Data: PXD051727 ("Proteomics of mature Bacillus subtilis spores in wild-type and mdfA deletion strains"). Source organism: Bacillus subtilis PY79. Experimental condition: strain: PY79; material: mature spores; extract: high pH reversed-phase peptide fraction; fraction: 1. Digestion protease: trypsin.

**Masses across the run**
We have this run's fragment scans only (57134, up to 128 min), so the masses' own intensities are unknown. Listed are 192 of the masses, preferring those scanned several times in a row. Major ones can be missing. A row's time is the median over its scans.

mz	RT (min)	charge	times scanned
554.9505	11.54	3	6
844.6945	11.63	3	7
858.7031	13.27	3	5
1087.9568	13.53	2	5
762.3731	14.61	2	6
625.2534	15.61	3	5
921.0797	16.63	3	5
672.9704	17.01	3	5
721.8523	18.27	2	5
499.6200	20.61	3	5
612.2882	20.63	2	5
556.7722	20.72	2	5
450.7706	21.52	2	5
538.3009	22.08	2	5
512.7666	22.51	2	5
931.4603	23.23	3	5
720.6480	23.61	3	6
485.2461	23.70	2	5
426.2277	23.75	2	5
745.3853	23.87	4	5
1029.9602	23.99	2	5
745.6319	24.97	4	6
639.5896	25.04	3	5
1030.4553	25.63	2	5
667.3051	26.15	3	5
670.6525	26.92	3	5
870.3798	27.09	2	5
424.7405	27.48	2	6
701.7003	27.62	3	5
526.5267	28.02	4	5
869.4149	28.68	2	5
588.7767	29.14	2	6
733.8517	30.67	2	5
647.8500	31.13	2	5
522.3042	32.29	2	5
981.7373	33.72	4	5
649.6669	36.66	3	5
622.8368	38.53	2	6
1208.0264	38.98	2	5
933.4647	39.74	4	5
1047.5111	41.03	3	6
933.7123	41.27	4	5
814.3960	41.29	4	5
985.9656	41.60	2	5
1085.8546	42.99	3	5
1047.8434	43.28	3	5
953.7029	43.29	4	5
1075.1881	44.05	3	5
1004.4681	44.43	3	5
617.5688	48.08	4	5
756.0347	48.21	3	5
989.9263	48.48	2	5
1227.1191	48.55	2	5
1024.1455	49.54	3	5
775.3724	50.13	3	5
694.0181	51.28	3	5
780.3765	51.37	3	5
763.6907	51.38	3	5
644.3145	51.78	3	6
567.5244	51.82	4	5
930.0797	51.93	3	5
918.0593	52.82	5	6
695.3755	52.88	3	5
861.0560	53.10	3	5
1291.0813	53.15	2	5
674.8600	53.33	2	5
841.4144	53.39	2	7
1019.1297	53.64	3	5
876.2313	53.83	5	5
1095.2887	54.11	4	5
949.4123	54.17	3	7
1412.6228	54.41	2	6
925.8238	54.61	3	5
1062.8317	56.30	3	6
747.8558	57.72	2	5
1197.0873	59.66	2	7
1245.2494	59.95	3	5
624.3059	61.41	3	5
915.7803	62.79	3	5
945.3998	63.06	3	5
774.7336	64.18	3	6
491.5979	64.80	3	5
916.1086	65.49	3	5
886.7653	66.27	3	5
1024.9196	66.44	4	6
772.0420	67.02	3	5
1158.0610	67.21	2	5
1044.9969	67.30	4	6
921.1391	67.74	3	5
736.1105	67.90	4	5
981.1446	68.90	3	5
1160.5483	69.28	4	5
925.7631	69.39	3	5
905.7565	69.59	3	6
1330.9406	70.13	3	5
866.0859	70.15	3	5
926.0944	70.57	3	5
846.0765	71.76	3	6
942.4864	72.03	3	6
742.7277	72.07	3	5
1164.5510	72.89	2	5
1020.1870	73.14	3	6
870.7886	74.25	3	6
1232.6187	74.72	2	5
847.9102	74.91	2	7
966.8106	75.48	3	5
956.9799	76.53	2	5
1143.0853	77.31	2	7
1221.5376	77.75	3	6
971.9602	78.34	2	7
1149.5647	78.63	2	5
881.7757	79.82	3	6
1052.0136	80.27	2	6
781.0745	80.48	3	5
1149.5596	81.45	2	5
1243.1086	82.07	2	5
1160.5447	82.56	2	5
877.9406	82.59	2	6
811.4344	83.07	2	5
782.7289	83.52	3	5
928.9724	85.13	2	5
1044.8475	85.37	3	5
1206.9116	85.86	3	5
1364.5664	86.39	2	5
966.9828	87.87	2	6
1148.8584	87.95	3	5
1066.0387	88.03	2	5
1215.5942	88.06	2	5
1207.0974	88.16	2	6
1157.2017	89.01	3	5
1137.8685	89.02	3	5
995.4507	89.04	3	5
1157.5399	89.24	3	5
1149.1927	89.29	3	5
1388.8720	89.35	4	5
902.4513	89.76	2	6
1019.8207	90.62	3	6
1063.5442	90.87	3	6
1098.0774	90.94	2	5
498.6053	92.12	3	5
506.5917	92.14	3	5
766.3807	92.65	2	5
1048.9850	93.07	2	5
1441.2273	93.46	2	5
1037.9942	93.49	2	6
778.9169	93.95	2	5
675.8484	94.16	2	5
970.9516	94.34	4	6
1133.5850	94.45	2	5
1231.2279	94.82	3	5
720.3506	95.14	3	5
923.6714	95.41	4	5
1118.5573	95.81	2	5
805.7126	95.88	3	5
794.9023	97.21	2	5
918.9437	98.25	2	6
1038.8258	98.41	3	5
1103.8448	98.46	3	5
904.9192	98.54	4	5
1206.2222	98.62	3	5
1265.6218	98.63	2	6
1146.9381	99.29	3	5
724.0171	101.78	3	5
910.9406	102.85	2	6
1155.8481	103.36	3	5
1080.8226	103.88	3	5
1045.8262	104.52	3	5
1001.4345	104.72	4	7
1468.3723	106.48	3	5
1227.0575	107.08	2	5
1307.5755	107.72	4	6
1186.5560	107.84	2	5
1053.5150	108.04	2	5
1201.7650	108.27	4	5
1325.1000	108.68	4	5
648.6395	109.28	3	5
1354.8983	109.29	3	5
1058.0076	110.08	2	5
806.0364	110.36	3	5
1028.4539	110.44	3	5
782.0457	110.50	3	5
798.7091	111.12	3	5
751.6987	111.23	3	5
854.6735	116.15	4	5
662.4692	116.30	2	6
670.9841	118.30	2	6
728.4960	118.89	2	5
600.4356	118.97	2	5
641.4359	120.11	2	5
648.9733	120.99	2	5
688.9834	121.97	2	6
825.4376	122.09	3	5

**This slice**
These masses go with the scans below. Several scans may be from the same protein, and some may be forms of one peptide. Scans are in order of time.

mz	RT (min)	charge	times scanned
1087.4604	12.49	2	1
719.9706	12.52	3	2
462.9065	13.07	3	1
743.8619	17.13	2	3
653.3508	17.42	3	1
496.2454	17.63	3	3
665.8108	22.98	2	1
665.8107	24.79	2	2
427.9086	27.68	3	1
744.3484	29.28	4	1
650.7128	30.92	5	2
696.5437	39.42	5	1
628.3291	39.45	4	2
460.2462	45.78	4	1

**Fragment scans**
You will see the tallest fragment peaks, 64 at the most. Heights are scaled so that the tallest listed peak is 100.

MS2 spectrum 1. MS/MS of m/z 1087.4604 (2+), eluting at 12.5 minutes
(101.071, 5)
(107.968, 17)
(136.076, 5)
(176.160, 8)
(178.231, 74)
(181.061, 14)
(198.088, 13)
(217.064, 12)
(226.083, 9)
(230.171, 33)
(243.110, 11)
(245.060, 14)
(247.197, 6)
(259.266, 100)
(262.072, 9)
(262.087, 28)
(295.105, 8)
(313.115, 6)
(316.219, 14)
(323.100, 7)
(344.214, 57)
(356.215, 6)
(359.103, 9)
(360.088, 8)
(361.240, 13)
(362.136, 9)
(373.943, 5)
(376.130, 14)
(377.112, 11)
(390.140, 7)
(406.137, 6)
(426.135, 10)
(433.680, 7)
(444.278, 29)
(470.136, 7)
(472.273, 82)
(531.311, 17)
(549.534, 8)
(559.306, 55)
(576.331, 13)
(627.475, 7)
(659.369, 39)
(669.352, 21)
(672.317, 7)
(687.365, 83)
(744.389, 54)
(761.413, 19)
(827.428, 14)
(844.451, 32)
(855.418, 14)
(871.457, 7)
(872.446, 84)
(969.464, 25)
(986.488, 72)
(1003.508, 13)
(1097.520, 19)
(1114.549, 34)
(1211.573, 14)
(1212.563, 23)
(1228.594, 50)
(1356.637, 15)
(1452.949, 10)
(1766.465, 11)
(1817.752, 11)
Annotated peaks:
344.214  b1
472.273  b2
559.306  b3
687.365  b4
744.389  b5
872.446  b6
986.488  b7
1114.549  b8
1228.594  b9
426.135  y3-17
669.352  b4-18
855.418  b6-17
969.464  b7-17
1097.520  b8-17
1211.573  b9-17
316.219  a1
444.278  a2
531.311  a3
659.369  a4
844.451  a6
243.110  int(QN)
262.087  int(M(ox)N)
376.130  int(M(ox)NN)
101.071  immonium Q
136.076  immonium Y
230.171  cleaved tag
Suggested sequence: (tmt)-NQSQGQNQNQM(ox)NNM(ox)NY
Reliability: very high, 99%

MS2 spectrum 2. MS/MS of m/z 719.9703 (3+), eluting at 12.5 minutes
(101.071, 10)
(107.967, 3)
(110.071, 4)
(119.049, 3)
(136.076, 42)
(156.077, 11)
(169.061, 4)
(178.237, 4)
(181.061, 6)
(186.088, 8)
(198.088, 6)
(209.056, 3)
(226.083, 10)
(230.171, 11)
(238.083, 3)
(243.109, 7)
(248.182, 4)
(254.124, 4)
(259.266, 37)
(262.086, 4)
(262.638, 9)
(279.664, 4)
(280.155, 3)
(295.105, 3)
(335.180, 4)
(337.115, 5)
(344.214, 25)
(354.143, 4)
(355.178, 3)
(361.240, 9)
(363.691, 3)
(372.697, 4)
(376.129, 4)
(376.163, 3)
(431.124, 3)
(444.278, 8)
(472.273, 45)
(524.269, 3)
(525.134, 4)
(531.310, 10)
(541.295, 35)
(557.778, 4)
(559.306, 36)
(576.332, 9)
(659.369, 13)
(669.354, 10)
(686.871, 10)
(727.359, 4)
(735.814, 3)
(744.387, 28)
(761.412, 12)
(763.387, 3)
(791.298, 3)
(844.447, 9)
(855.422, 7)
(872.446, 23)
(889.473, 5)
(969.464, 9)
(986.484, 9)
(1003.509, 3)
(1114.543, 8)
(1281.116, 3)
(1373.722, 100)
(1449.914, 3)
Annotated peaks:
344.214  b1
472.273  b2
559.306  b3
744.387  b5
872.446  b6
986.484  b7
1114.543  b8
541.295  b3-18
669.354  b4-18
727.359  b5-17
855.422  b6-17
969.464  b7-17
444.278  a2
531.310  a3
844.447  a6
186.088  int(QG)
243.109  int(QN)
262.086  int(NM(ox))
376.129  int(NNM(ox))
101.071  immonium Q
136.076  immonium Y
230.171  cleaved tag
Suggested sequence: (tmt)-NQSQGQNQNQMNNM(ox)NY
Reliability: low, 45%
Competing matches: (tmt)-NQSQGQNQNQM(ox)NNMNY (very low, 20%); other (very low, 35%)
Localization is not certain.

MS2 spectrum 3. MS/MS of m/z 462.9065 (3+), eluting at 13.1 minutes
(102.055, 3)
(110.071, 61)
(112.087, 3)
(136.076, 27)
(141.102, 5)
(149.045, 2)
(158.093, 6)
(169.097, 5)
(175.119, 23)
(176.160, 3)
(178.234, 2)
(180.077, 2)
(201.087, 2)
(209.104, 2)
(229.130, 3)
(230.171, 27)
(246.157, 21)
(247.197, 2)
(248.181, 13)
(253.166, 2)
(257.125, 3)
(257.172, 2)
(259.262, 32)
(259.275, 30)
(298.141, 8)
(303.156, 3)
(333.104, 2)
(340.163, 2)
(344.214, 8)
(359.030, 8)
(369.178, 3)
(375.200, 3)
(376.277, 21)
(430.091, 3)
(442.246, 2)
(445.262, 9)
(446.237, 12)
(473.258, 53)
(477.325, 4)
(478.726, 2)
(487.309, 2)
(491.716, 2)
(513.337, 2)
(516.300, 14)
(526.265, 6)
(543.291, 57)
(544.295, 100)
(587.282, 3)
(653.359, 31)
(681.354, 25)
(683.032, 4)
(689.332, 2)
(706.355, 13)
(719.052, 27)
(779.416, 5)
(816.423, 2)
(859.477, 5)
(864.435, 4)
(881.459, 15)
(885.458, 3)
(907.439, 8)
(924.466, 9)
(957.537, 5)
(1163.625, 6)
Annotated peaks:
175.119  y1
246.157  y2
375.200  y3
446.237  y4
543.291  y5
706.355  y6
344.214  b1
473.258  b2
544.295  b3
681.354  b4
158.093  y1-17
229.130  y2-17
526.265  y5-17
689.332  y6-17
445.262  a2
516.300  a3
653.359  a4
141.102  int(PA-28)
169.097  int(PA)
201.087  int(EA)
209.104  int(AH)
298.141  int(PAE)
369.178  int(PAEA)
102.055  immonium E
110.071  immonium H
112.087  immonium R-17
136.076  immonium Y
230.171  cleaved tag
Suggested sequence: (tmt)-NEAHYPAEAR
Reliability: high, 90%

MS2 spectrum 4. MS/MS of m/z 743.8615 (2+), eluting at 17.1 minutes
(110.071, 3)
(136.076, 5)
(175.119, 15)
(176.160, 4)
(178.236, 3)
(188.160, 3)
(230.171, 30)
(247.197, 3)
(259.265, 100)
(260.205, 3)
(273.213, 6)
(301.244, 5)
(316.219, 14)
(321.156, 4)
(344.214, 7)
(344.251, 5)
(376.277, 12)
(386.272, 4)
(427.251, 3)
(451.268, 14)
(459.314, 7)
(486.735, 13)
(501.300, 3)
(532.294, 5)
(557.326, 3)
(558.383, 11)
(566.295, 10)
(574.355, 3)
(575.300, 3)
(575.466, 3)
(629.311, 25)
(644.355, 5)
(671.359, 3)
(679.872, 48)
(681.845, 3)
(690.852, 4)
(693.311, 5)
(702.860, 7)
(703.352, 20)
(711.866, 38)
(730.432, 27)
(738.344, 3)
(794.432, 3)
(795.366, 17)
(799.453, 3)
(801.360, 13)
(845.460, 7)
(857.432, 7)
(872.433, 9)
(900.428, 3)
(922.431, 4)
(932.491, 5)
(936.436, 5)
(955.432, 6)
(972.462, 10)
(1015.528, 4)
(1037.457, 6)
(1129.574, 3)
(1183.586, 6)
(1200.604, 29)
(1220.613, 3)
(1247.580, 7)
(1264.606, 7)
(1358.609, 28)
Annotated peaks:
175.119  y1
451.268  y3
566.295  y4
738.344  y6
386.272  b1
501.300  b2
321.156  y2-17
922.431  y8-64
1037.457  y9-64
857.432  b6-64
972.462  b7-64
574.355  a3
711.866  p-64^2+
136.076  immonium Y
230.171  cleaved tag
Suggested sequence: (tmt)-RDTM(ox)GDDIYR
Reliability: high, 90%

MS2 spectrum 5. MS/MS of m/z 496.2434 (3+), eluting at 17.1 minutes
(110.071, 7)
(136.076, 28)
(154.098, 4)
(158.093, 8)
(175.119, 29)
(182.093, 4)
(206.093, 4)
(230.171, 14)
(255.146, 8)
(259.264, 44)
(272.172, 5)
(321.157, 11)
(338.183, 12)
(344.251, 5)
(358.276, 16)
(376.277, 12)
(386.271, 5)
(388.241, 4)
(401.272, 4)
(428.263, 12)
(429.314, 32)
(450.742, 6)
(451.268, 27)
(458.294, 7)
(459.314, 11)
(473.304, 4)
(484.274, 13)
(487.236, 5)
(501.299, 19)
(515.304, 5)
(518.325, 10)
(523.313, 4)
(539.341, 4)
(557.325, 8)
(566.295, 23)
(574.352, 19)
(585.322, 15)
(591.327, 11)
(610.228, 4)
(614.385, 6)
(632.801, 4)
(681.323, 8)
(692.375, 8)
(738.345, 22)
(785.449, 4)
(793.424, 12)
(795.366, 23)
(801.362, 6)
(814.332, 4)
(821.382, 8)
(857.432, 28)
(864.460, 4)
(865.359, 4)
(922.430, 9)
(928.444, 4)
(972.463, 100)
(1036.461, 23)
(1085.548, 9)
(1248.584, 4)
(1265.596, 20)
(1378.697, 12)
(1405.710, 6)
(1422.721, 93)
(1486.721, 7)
Same neutral mass as scan 4, in a different charge state and at about the same time. Shared peaks include scan 4's b1, b2, y1, y3, y4 and y6.
Annotated peaks:
175.119  y1
338.183  y2
451.268  y3
566.295  y4
681.323  y5
738.345  y6
386.271  b1
501.299  b2
1036.461  b7
158.093  y1-17
321.157  y2-17
821.382  y7-64
922.430  y8-64
484.274  b2-17
585.322  b3-17
857.432  b6-64
972.463  b7-64
1085.548  b8-64
358.276  a1
473.304  a2
574.352  a3
1486.721  p
136.076  immonium Y
230.171  cleaved tag
Suggested sequence: (tmt)-RDTM(ox)GDDIYR
Reliability: very high, 99%

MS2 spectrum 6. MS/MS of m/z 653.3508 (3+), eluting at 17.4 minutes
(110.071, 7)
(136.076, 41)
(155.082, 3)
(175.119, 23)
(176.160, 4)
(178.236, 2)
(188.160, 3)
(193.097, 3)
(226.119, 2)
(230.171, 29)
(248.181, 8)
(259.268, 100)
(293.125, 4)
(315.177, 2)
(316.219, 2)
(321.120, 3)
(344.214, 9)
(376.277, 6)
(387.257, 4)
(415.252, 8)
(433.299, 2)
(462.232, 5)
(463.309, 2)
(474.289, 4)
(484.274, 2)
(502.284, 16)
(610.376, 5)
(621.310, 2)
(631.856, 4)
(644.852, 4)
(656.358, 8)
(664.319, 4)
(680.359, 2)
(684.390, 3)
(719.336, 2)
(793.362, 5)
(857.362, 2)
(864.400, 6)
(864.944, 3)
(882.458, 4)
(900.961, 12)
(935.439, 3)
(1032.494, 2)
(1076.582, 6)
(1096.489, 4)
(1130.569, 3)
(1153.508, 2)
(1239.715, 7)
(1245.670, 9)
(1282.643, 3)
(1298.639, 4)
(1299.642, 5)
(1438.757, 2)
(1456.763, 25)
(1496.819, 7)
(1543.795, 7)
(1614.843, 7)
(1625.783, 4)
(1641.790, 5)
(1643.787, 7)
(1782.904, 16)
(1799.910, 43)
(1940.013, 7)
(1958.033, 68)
Annotated peaks:
175.119  y1
462.232  y4
719.336  y6
680.359  y10^2+
1456.763  y11
1543.795  y12
1614.843  y13
344.214  b1
415.252  b2
502.284  b3
656.358  b5
882.458  b7
1239.715  b8
684.390  b9^2+
1496.819  b10
1438.757  y11-18
484.274  b3-18
316.219  a1
387.257  a2
474.289  a3
1958.033  p
230.171  cleaved tag
Suggested sequence: (tmt)-NASPGPEK(tmt)QEATDR
Reliability: very high, 99%

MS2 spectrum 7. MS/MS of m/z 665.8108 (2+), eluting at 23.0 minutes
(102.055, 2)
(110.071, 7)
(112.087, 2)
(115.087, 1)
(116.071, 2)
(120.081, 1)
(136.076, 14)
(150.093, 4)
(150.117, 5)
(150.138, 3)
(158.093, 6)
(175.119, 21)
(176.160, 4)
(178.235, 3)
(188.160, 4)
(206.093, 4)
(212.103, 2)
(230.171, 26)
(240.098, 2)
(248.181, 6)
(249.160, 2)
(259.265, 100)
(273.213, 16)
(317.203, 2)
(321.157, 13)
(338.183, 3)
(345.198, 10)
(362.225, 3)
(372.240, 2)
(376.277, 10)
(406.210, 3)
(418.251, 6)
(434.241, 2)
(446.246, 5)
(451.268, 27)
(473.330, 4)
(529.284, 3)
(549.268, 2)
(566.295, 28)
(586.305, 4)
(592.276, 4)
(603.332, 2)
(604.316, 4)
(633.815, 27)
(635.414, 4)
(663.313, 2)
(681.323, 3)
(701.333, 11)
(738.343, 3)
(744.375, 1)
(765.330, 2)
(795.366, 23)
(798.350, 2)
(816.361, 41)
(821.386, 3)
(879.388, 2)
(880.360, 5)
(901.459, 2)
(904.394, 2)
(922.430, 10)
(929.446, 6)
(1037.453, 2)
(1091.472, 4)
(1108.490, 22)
Against scan 5, this peptide measures about 156.10 Da lighter. Shared peaks include that scan's y1, y2, y3, y4, y5 and y6. Moved by the same mass: that scan's b2 to 345.198 (b1 here), b7 to 880.360 (b6 here).
Annotated peaks:
175.119  y1
338.183  y2
451.268  y3
566.295  y4
681.323  y5
738.343  y6
345.198  b1
446.246  b2
765.330  b5
880.360  b6
158.093  y1-17
321.157  y2-17
434.241  y3-17
549.268  y4-17
663.313  y5-18
821.386  y7-64
922.430  y8-64
529.284  b3-64
586.305  b4-64
701.333  b5-64
816.361  b6-64
929.446  b7-64
317.203  a1
418.251  a2
633.815  p-64^2+
112.087  immonium R-17
136.076  immonium Y
230.171  cleaved tag
Suggested sequence: (tmt)-DTM(ox)GDDIYR
Reliability: very high, 99%

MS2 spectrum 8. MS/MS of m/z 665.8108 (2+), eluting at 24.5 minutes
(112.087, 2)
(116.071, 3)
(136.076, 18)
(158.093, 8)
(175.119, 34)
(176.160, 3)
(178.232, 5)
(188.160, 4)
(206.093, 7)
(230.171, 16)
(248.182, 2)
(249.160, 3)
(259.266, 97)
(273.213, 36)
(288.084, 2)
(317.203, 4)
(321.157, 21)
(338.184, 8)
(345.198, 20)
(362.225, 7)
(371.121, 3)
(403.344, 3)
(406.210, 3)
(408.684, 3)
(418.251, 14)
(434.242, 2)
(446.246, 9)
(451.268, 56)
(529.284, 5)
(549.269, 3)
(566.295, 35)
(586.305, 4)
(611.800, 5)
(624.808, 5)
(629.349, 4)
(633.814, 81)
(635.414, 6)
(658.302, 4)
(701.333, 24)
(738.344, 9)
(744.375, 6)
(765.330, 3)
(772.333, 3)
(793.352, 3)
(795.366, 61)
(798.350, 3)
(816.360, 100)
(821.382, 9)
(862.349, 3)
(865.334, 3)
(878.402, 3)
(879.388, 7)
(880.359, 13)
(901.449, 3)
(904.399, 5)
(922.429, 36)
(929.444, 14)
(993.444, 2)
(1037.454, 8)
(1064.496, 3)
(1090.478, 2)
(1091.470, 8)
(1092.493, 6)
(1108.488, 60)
The same precursor as scan 7, but 2 min later. The peaks in common include that scan's b2, b5, b6, y1, y2, y3, y4 and y6.
Annotated peaks:
175.119  y1
338.184  y2
451.268  y3
566.295  y4
738.344  y6
345.198  b1
446.246  b2
765.330  b5
880.359  b6
993.444  b7
158.093  y1-17
321.157  y2-17
434.242  y3-17
549.269  y4-17
821.382  y7-64
922.429  y8-64
529.284  b3-64
586.305  b4-64
701.333  b5-64
816.360  b6-64
862.349  b6-18
929.444  b7-64
317.203  a1
418.251  a2
633.814  p-64^2+
288.084  int(GDD)
112.087  immonium R-17
136.076  immonium Y
230.171  cleaved tag
Suggested sequence: (tmt)-DTM(ox)GDDIYR
Reliability: very high, 99%

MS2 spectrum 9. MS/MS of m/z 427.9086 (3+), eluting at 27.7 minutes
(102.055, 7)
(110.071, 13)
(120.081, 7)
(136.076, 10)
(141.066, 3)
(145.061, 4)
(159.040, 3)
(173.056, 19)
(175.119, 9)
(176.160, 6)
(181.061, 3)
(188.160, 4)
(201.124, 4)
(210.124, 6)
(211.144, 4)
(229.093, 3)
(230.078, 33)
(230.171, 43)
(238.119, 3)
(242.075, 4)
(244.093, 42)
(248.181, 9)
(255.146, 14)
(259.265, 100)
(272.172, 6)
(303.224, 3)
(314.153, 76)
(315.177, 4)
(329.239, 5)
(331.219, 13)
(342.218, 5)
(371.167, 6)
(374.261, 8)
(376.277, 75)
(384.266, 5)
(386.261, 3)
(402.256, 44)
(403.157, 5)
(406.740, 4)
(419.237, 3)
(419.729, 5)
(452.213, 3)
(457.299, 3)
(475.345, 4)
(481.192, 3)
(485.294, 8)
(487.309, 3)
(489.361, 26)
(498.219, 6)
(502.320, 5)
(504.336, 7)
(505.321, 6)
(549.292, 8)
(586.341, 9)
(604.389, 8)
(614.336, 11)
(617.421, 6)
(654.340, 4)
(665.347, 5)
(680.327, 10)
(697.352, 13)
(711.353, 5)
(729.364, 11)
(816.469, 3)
Annotated peaks:
376.277  y1
489.361  y2
604.389  y3
331.219  b1
402.256  b2
549.292  b3
816.469  y5-64
485.294  b3-64
614.336  b4-64
729.364  b5-64
303.224  a1
374.261  a2
102.055  immonium E
230.171  cleaved tag
Suggested sequence: (tmt)-TAM(ox)EN(deam)LK(tmt)
Reliability: very high, 99%

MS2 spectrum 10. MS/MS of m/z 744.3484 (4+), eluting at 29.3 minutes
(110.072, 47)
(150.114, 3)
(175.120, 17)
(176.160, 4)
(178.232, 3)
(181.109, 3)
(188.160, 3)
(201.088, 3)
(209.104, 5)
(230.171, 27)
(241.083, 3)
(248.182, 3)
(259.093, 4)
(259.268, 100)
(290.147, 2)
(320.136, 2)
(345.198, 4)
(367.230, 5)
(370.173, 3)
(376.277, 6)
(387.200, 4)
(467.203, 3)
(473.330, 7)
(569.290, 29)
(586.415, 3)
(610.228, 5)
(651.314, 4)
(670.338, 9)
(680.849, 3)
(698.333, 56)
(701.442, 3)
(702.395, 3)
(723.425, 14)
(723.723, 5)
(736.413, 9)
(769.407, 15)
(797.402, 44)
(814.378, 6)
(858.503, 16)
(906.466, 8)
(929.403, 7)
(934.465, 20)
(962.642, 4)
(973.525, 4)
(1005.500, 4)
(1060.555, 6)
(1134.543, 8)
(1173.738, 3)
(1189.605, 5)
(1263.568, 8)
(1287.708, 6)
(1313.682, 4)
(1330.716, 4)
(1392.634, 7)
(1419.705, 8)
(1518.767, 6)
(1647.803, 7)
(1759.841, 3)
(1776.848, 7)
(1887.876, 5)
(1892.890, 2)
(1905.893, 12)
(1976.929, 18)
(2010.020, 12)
Annotated peaks:
175.120  y1
290.147  y2
367.230  b1
569.290  b3
698.333  b4
797.402  b5
934.465  b6
1005.500  b7
1134.543  b8
1392.634  b10
858.503  y5-64
973.525  y6-64
1060.555  y7-64
1189.605  y8-64
1419.705  y10-64
1518.767  y11-64
1647.803  y12-64
1776.848  y13-64
1905.893  y14-64
1976.929  y15-64
670.338  a4
769.407  a5
906.466  a6
110.072  immonium H
230.171  cleaved tag
Suggested sequence: (tmt)-HSDEVHAEEEVTEESDK(tmt)M(ox)QDR
Reliability: very high, 99%

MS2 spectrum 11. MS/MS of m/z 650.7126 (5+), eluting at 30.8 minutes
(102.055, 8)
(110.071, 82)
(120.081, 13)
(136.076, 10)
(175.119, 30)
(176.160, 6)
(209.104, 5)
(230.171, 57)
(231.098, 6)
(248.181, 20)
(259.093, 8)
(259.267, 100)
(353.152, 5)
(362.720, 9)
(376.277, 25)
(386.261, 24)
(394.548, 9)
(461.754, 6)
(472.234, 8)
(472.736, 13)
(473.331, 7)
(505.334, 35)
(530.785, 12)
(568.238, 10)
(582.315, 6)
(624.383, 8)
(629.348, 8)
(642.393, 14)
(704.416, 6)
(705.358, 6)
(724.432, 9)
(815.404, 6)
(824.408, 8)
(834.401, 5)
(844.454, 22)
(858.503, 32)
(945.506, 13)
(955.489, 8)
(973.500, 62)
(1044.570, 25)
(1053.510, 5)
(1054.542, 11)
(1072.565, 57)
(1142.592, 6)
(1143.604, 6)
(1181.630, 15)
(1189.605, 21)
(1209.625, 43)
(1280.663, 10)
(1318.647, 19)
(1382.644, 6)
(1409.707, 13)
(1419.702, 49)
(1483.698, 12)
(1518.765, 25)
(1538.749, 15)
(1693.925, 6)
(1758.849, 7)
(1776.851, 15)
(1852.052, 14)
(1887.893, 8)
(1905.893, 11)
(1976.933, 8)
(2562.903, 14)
Relative to scan 10, the neutral mass is about 275.16 Da heavier. Shared peaks include scan 10's y1. Shifted by that mass: scan 10's b1 to 642.393 (b3 here), b3 to 844.454 (b5 here), b4 to 973.500 (b6 here), b5 to 1072.565 (b7 here), b6 to 1209.625 (b8 here).
Annotated peaks:
175.119  y1
461.754  y5^2+
1382.644  y9
1483.698  y10
505.334  b2
642.393  b3
844.454  b5
973.500  b6
1072.565  b7
1209.625  b8
1280.663  b9
1409.707  b10
705.358  b10^2+
1538.749  b11
834.401  b12^2+
858.503  y5-64
1189.605  y8-64
1318.647  y9-64
1419.702  y10-64
1518.765  y11-64
1776.851  y13-64
1905.893  y14-64
1976.933  y15-64
624.383  b3-18
955.489  b6-18
945.506  a6
1044.570  a7
1181.630  a8
209.104  int(HA)
231.098  int(TE)
259.093  int(EE)
102.055  immonium E
110.071  immonium H
120.081  immonium F
230.171  cleaved tag
Suggested sequence: FK(tmt)HSDEVHAEEEVTEESDK(tmt)M(ox)QDR
Reliability: very high, 99%

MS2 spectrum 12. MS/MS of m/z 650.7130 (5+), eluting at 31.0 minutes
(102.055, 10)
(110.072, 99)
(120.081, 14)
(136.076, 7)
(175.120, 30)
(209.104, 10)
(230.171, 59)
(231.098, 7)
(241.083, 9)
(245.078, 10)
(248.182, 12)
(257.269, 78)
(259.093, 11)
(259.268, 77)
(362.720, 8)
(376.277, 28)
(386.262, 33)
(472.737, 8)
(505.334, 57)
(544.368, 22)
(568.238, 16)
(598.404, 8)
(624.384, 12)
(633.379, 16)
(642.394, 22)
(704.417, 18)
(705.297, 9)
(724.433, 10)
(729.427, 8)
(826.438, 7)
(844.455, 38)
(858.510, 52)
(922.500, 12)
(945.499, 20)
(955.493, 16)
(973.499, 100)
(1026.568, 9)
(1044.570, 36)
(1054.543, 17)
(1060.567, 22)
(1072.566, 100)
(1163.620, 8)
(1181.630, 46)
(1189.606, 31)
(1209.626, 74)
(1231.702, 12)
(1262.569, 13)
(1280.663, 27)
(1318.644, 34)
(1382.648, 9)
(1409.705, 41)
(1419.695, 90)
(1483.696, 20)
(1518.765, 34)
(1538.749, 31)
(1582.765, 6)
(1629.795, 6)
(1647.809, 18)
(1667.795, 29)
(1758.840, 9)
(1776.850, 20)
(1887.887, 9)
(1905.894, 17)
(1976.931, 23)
The same precursor as scan 11 and at about the same time. The peaks in common include scan 11's b7, b8, b9, b10, b11, y1, y9 and y10.
Annotated peaks:
175.120  y1
922.500  y5
1382.648  y9
1483.696  y10
1582.765  y11
505.334  b2
642.394  b3
729.427  b4
844.455  b5
973.499  b6
1072.566  b7
1209.626  b8
1280.663  b9
1409.705  b10
1538.749  b11
1667.795  b12
1060.567  y7-64
1189.606  y8-64
1318.644  y9-64
1419.695  y10-64
1518.765  y11-64
1647.809  y12-64
1776.850  y13-64
1905.894  y14-64
1976.931  y15-64
624.384  b3-18
826.438  b5-18
955.493  b6-18
945.499  a6
1044.570  a7
1181.630  a8
209.104  int(HA)
231.098  int(TE)
241.083  int(EE-18)
245.078  int(DE)
259.093  int(EE)
102.055  immonium E
110.072  immonium H
120.081  immonium F
230.171  cleaved tag
Suggested sequence: FK(tmt)HSDEVHAEEEVTEESDK(tmt)M(ox)QDR
Reliability: very high, 99%

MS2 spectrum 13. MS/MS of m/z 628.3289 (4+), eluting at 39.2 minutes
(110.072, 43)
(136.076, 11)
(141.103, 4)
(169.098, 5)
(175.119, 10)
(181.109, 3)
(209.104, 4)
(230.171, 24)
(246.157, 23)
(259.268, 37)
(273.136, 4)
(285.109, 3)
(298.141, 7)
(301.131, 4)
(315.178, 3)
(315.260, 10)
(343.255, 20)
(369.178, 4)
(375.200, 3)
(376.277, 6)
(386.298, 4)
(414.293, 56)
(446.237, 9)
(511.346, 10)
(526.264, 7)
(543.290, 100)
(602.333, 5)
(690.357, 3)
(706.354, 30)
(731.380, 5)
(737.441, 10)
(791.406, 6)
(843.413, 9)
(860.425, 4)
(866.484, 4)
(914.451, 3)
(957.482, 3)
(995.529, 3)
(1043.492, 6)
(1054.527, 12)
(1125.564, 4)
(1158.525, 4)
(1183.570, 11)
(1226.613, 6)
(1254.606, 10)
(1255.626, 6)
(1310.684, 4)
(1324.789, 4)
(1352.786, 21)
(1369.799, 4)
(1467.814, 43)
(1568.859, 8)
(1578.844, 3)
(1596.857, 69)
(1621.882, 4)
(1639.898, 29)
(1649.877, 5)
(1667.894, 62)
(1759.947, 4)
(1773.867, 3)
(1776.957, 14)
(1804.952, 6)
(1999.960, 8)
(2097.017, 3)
Against scan 3, the neutral mass is about 1123.59 Da heavier. Shared peaks include scan 3's y1, y2, y3, y4, y5 and y6. Moved by the same mass: that scan's b1 to 1467.814 (b9 here), b2 to 1596.857 (b10 here), b3 to 1667.894 (b11 here), b4 to 1804.952 (b12 here).
Annotated peaks:
175.119  y1
246.157  y2
375.200  y3
446.237  y4
543.290  y5
706.354  y6
843.413  y7
914.451  y8
1043.492  y9
1158.525  y10
1773.867  y13
1999.960  y15
2097.017  y16
343.255  b1
414.293  b2
511.346  b3
737.441  b5
866.484  b6
995.529  b7
1352.786  b8
1467.814  b9
1596.857  b10
1667.894  b11
1804.952  b12
526.264  y5-17
1578.844  b10-18
1649.877  b11-18
315.260  a1
386.298  a2
1324.789  a8
1568.859  a10
1639.898  a11
1776.957  a12
141.103  int(AP-28)
169.098  int(AP)
181.109  int(AH-28)
209.104  int(AH)
273.136  int(HY-28)
298.141  int(PAE)
301.131  int(HY)
369.178  int(PAEA)
602.333  int(EK(tmt)N(deam))
731.380  int(EEK(tmt)N(deam))
957.482  int(PEEEK(tmt)N(deam))
110.072  immonium H
136.076  immonium Y
230.171  cleaved tag
Suggested sequence: (tmt)-IAPPEEEK(tmt)N(deam)EAHYPAEAR
Reliability: very high, 99%

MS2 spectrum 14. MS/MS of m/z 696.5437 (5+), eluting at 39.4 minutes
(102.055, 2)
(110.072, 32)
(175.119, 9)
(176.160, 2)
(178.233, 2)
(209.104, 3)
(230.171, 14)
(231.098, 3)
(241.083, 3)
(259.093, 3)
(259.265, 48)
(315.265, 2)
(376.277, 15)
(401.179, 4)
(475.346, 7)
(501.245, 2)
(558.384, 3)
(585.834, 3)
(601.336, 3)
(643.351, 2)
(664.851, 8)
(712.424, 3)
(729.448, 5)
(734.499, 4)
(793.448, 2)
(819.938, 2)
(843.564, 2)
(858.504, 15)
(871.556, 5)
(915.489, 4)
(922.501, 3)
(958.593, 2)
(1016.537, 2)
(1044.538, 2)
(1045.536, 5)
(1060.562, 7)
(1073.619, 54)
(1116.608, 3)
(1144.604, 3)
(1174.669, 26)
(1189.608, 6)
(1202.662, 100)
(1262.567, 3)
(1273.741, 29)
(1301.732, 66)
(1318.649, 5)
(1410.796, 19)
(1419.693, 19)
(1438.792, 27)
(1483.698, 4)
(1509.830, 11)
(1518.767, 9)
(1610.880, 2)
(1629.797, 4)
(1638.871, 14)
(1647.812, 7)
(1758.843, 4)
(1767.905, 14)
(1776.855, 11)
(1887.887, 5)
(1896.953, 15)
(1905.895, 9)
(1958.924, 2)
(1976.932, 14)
Against scan 12, the neutral mass is about 229.15 Da heavier. The peaks in common include scan 12's y1, y5 and y10. Shifted by that mass: that scan's b2 to 734.499, b3 to 871.556, b4 to 958.593, b5 to 1073.619, b6 to 1202.662.
Annotated peaks:
175.119  y1
922.501  y5
1483.698  y10
734.499  b2
871.556  b3
958.593  b4
1073.619  b5
1202.662  b6
1301.732  b7
1438.792  b8
1509.830  b9
1638.871  b10
819.938  b10^2+
1767.905  b11
1896.953  b12
401.179  y3-17
501.245  y4-64
858.504  y5-64
1060.562  y7-64
1189.608  y8-64
1318.649  y9-64
1419.693  y10-64
1518.767  y11-64
1647.812  y12-64
1776.855  y13-64
1905.895  y14-64
1976.932  y15-64
843.564  a3
1174.669  a6
1273.741  a7
1410.796  a8
1610.880  a10
209.104  int(HA)
231.098  int(TE)
241.083  int(EE-18)
259.093  int(EE)
102.055  immonium E
110.072  immonium H
230.171  cleaved tag
Suggested sequence: (tmt)-FK(tmt)HSDEVHAEEEVTEESDK(tmt)M(ox)QDR
Reliability: very high, 99%

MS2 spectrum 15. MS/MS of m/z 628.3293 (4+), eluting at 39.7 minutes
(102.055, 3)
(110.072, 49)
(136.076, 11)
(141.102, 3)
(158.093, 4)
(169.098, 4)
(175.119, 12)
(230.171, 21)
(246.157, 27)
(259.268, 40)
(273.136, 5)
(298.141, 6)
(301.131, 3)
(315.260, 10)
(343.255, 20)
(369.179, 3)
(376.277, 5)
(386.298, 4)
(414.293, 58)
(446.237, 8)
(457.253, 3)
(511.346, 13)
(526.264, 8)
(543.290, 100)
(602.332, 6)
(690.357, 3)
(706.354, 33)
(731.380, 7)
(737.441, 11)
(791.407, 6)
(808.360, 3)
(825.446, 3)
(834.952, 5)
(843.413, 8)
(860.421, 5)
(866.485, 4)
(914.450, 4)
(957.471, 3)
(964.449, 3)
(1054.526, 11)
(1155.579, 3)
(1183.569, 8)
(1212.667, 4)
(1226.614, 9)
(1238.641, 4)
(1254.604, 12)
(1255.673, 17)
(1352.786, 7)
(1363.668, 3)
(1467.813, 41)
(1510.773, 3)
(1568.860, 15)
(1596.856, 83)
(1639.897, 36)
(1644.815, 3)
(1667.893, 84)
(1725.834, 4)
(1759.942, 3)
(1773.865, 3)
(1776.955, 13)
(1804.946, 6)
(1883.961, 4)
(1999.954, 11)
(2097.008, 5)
Same precursor as scan 13. Shared peaks include scan 13's y4, y5, y6, y7, y8, y13, y15 and y16.
Annotated peaks:
175.119  y1
246.157  y2
446.237  y4
543.290  y5
706.354  y6
843.413  y7
914.450  y8
1644.815  y12
1773.865  y13
1999.954  y15
2097.008  y16
343.255  b1
414.293  b2
511.346  b3
737.441  b5
866.485  b6
1352.786  b8
1467.813  b9
1596.856  b10
1667.893  b11
1804.946  b12
158.093  y1-17
526.264  y5-17
825.446  b11-18^2+
315.260  a1
386.298  a2
1568.860  a10
1639.897  a11
1776.955  a12
141.102  int(AP-28)
169.098  int(AP)
273.136  int(HY-28)
298.141  int(PAE)
301.131  int(HY)
369.179  int(PAEA)
602.332  int(EK(tmt)N(deam))
731.380  int(EEK(tmt)N(deam))
957.471  int(PEEEK(tmt)N(deam))
102.055  immonium E
110.072  immonium H
136.076  immonium Y
230.171  cleaved tag
Suggested sequence: (tmt)-IAPPEEEK(tmt)N(deam)EAHYPAEAR
Reliability: high, 95%

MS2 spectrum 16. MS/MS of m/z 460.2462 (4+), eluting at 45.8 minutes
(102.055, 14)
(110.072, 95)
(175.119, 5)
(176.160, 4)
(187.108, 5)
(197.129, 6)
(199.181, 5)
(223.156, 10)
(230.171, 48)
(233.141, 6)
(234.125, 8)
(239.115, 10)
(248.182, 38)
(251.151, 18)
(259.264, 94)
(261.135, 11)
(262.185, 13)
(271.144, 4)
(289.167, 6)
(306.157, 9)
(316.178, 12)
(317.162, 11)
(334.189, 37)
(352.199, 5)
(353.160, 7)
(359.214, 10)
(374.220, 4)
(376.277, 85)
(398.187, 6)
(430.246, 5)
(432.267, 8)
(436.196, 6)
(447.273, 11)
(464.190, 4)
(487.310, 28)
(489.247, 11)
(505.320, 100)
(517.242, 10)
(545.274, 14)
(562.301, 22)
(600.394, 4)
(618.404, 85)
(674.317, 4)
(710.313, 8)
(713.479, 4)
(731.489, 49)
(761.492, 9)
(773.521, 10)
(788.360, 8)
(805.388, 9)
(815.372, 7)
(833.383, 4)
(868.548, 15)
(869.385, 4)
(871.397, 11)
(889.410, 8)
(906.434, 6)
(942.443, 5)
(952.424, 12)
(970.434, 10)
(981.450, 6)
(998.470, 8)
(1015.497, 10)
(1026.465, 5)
Annotated peaks:
376.277  y1
505.320  y2
618.404  y3
731.489  y4
868.548  y5
398.187  b3
869.385  b7
970.434  b8
487.310  y2-18
600.394  y3-18
713.479  y4-18
197.129  b2-64
334.189  b3-64
447.273  b4-64
562.301  b5-64
805.388  b7-64
906.434  b8-64
952.424  b8-18
942.443  a8
223.156  int(LH-28)
239.115  int(TH)
251.151  int(LH)
352.199  int(THL)
353.160  int(NTH)
102.055  immonium E
110.072  immonium H
230.171  cleaved tag
Suggested sequence: M(ox)LHLDENTHLIEK(tmt)
Reliability: low, 50%
Competing matches: M(ox)IHLDENTHLIEK(tmt) (low, 50%)
Leucine and isoleucine cannot be told apart here.

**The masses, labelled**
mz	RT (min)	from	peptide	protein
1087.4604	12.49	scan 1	(tmt)-NQSQGQNQNQM(ox)NNM(ox)NY	ytfJ
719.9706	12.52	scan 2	(tmt)-NQSQGQNQNQMNNM(ox)NY (only a guess)	ytfJ, if the peptide is right
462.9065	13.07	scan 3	(tmt)-NEAHYPAEAR	yhcC
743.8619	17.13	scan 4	(tmt)-RDTM(ox)GDDIYR	yhcC
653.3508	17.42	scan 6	(tmt)-NASPGPEK(tmt)QEATDR	yhcC
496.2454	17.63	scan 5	(tmt)-RDTM(ox)GDDIYR	yhcC
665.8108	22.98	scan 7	(tmt)-DTM(ox)GDDIYR	yhcC
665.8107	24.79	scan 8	(tmt)-DTM(ox)GDDIYR	yhcC
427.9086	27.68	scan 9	(tmt)-TAM(ox)EN(deam)LK(tmt)	ytfJ
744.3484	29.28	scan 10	(tmt)-HSDEVHAEEEVTEESDK(tmt)M(ox)QDR	yhcC
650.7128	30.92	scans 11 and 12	FK(tmt)HSDEVHAEEEVTEESDK(tmt)M(ox)QDR	yhcC
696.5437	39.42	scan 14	(tmt)-FK(tmt)HSDEVHAEEEVTEESDK(tmt)M(ox)QDR	yhcC
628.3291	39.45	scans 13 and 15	(tmt)-IAPPEEEK(tmt)N(deam)EAHYPAEAR	yhcC
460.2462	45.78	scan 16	M(ox)LHLDENTHLIEK(tmt) (I or L uncertain)	ytfJ

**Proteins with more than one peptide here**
- Scans 1, 9 and 16: 3 peptides of Uncharacterized spore protein YtfJ (ytfJ, O34806). These scans cover residues 12-18, 102-114 and 136-151 of its 151 residues. Scan 2 may belong here too.
- Scans 3, 4, 5, 6, 7, 8, 10, 11, 12, 13, 14 and 15: 7 peptides of Uncharacterized protein YhcC (yhcC, P54587). These scans cover residues 24-55, 73-82 and 88-110 of its 124 residues.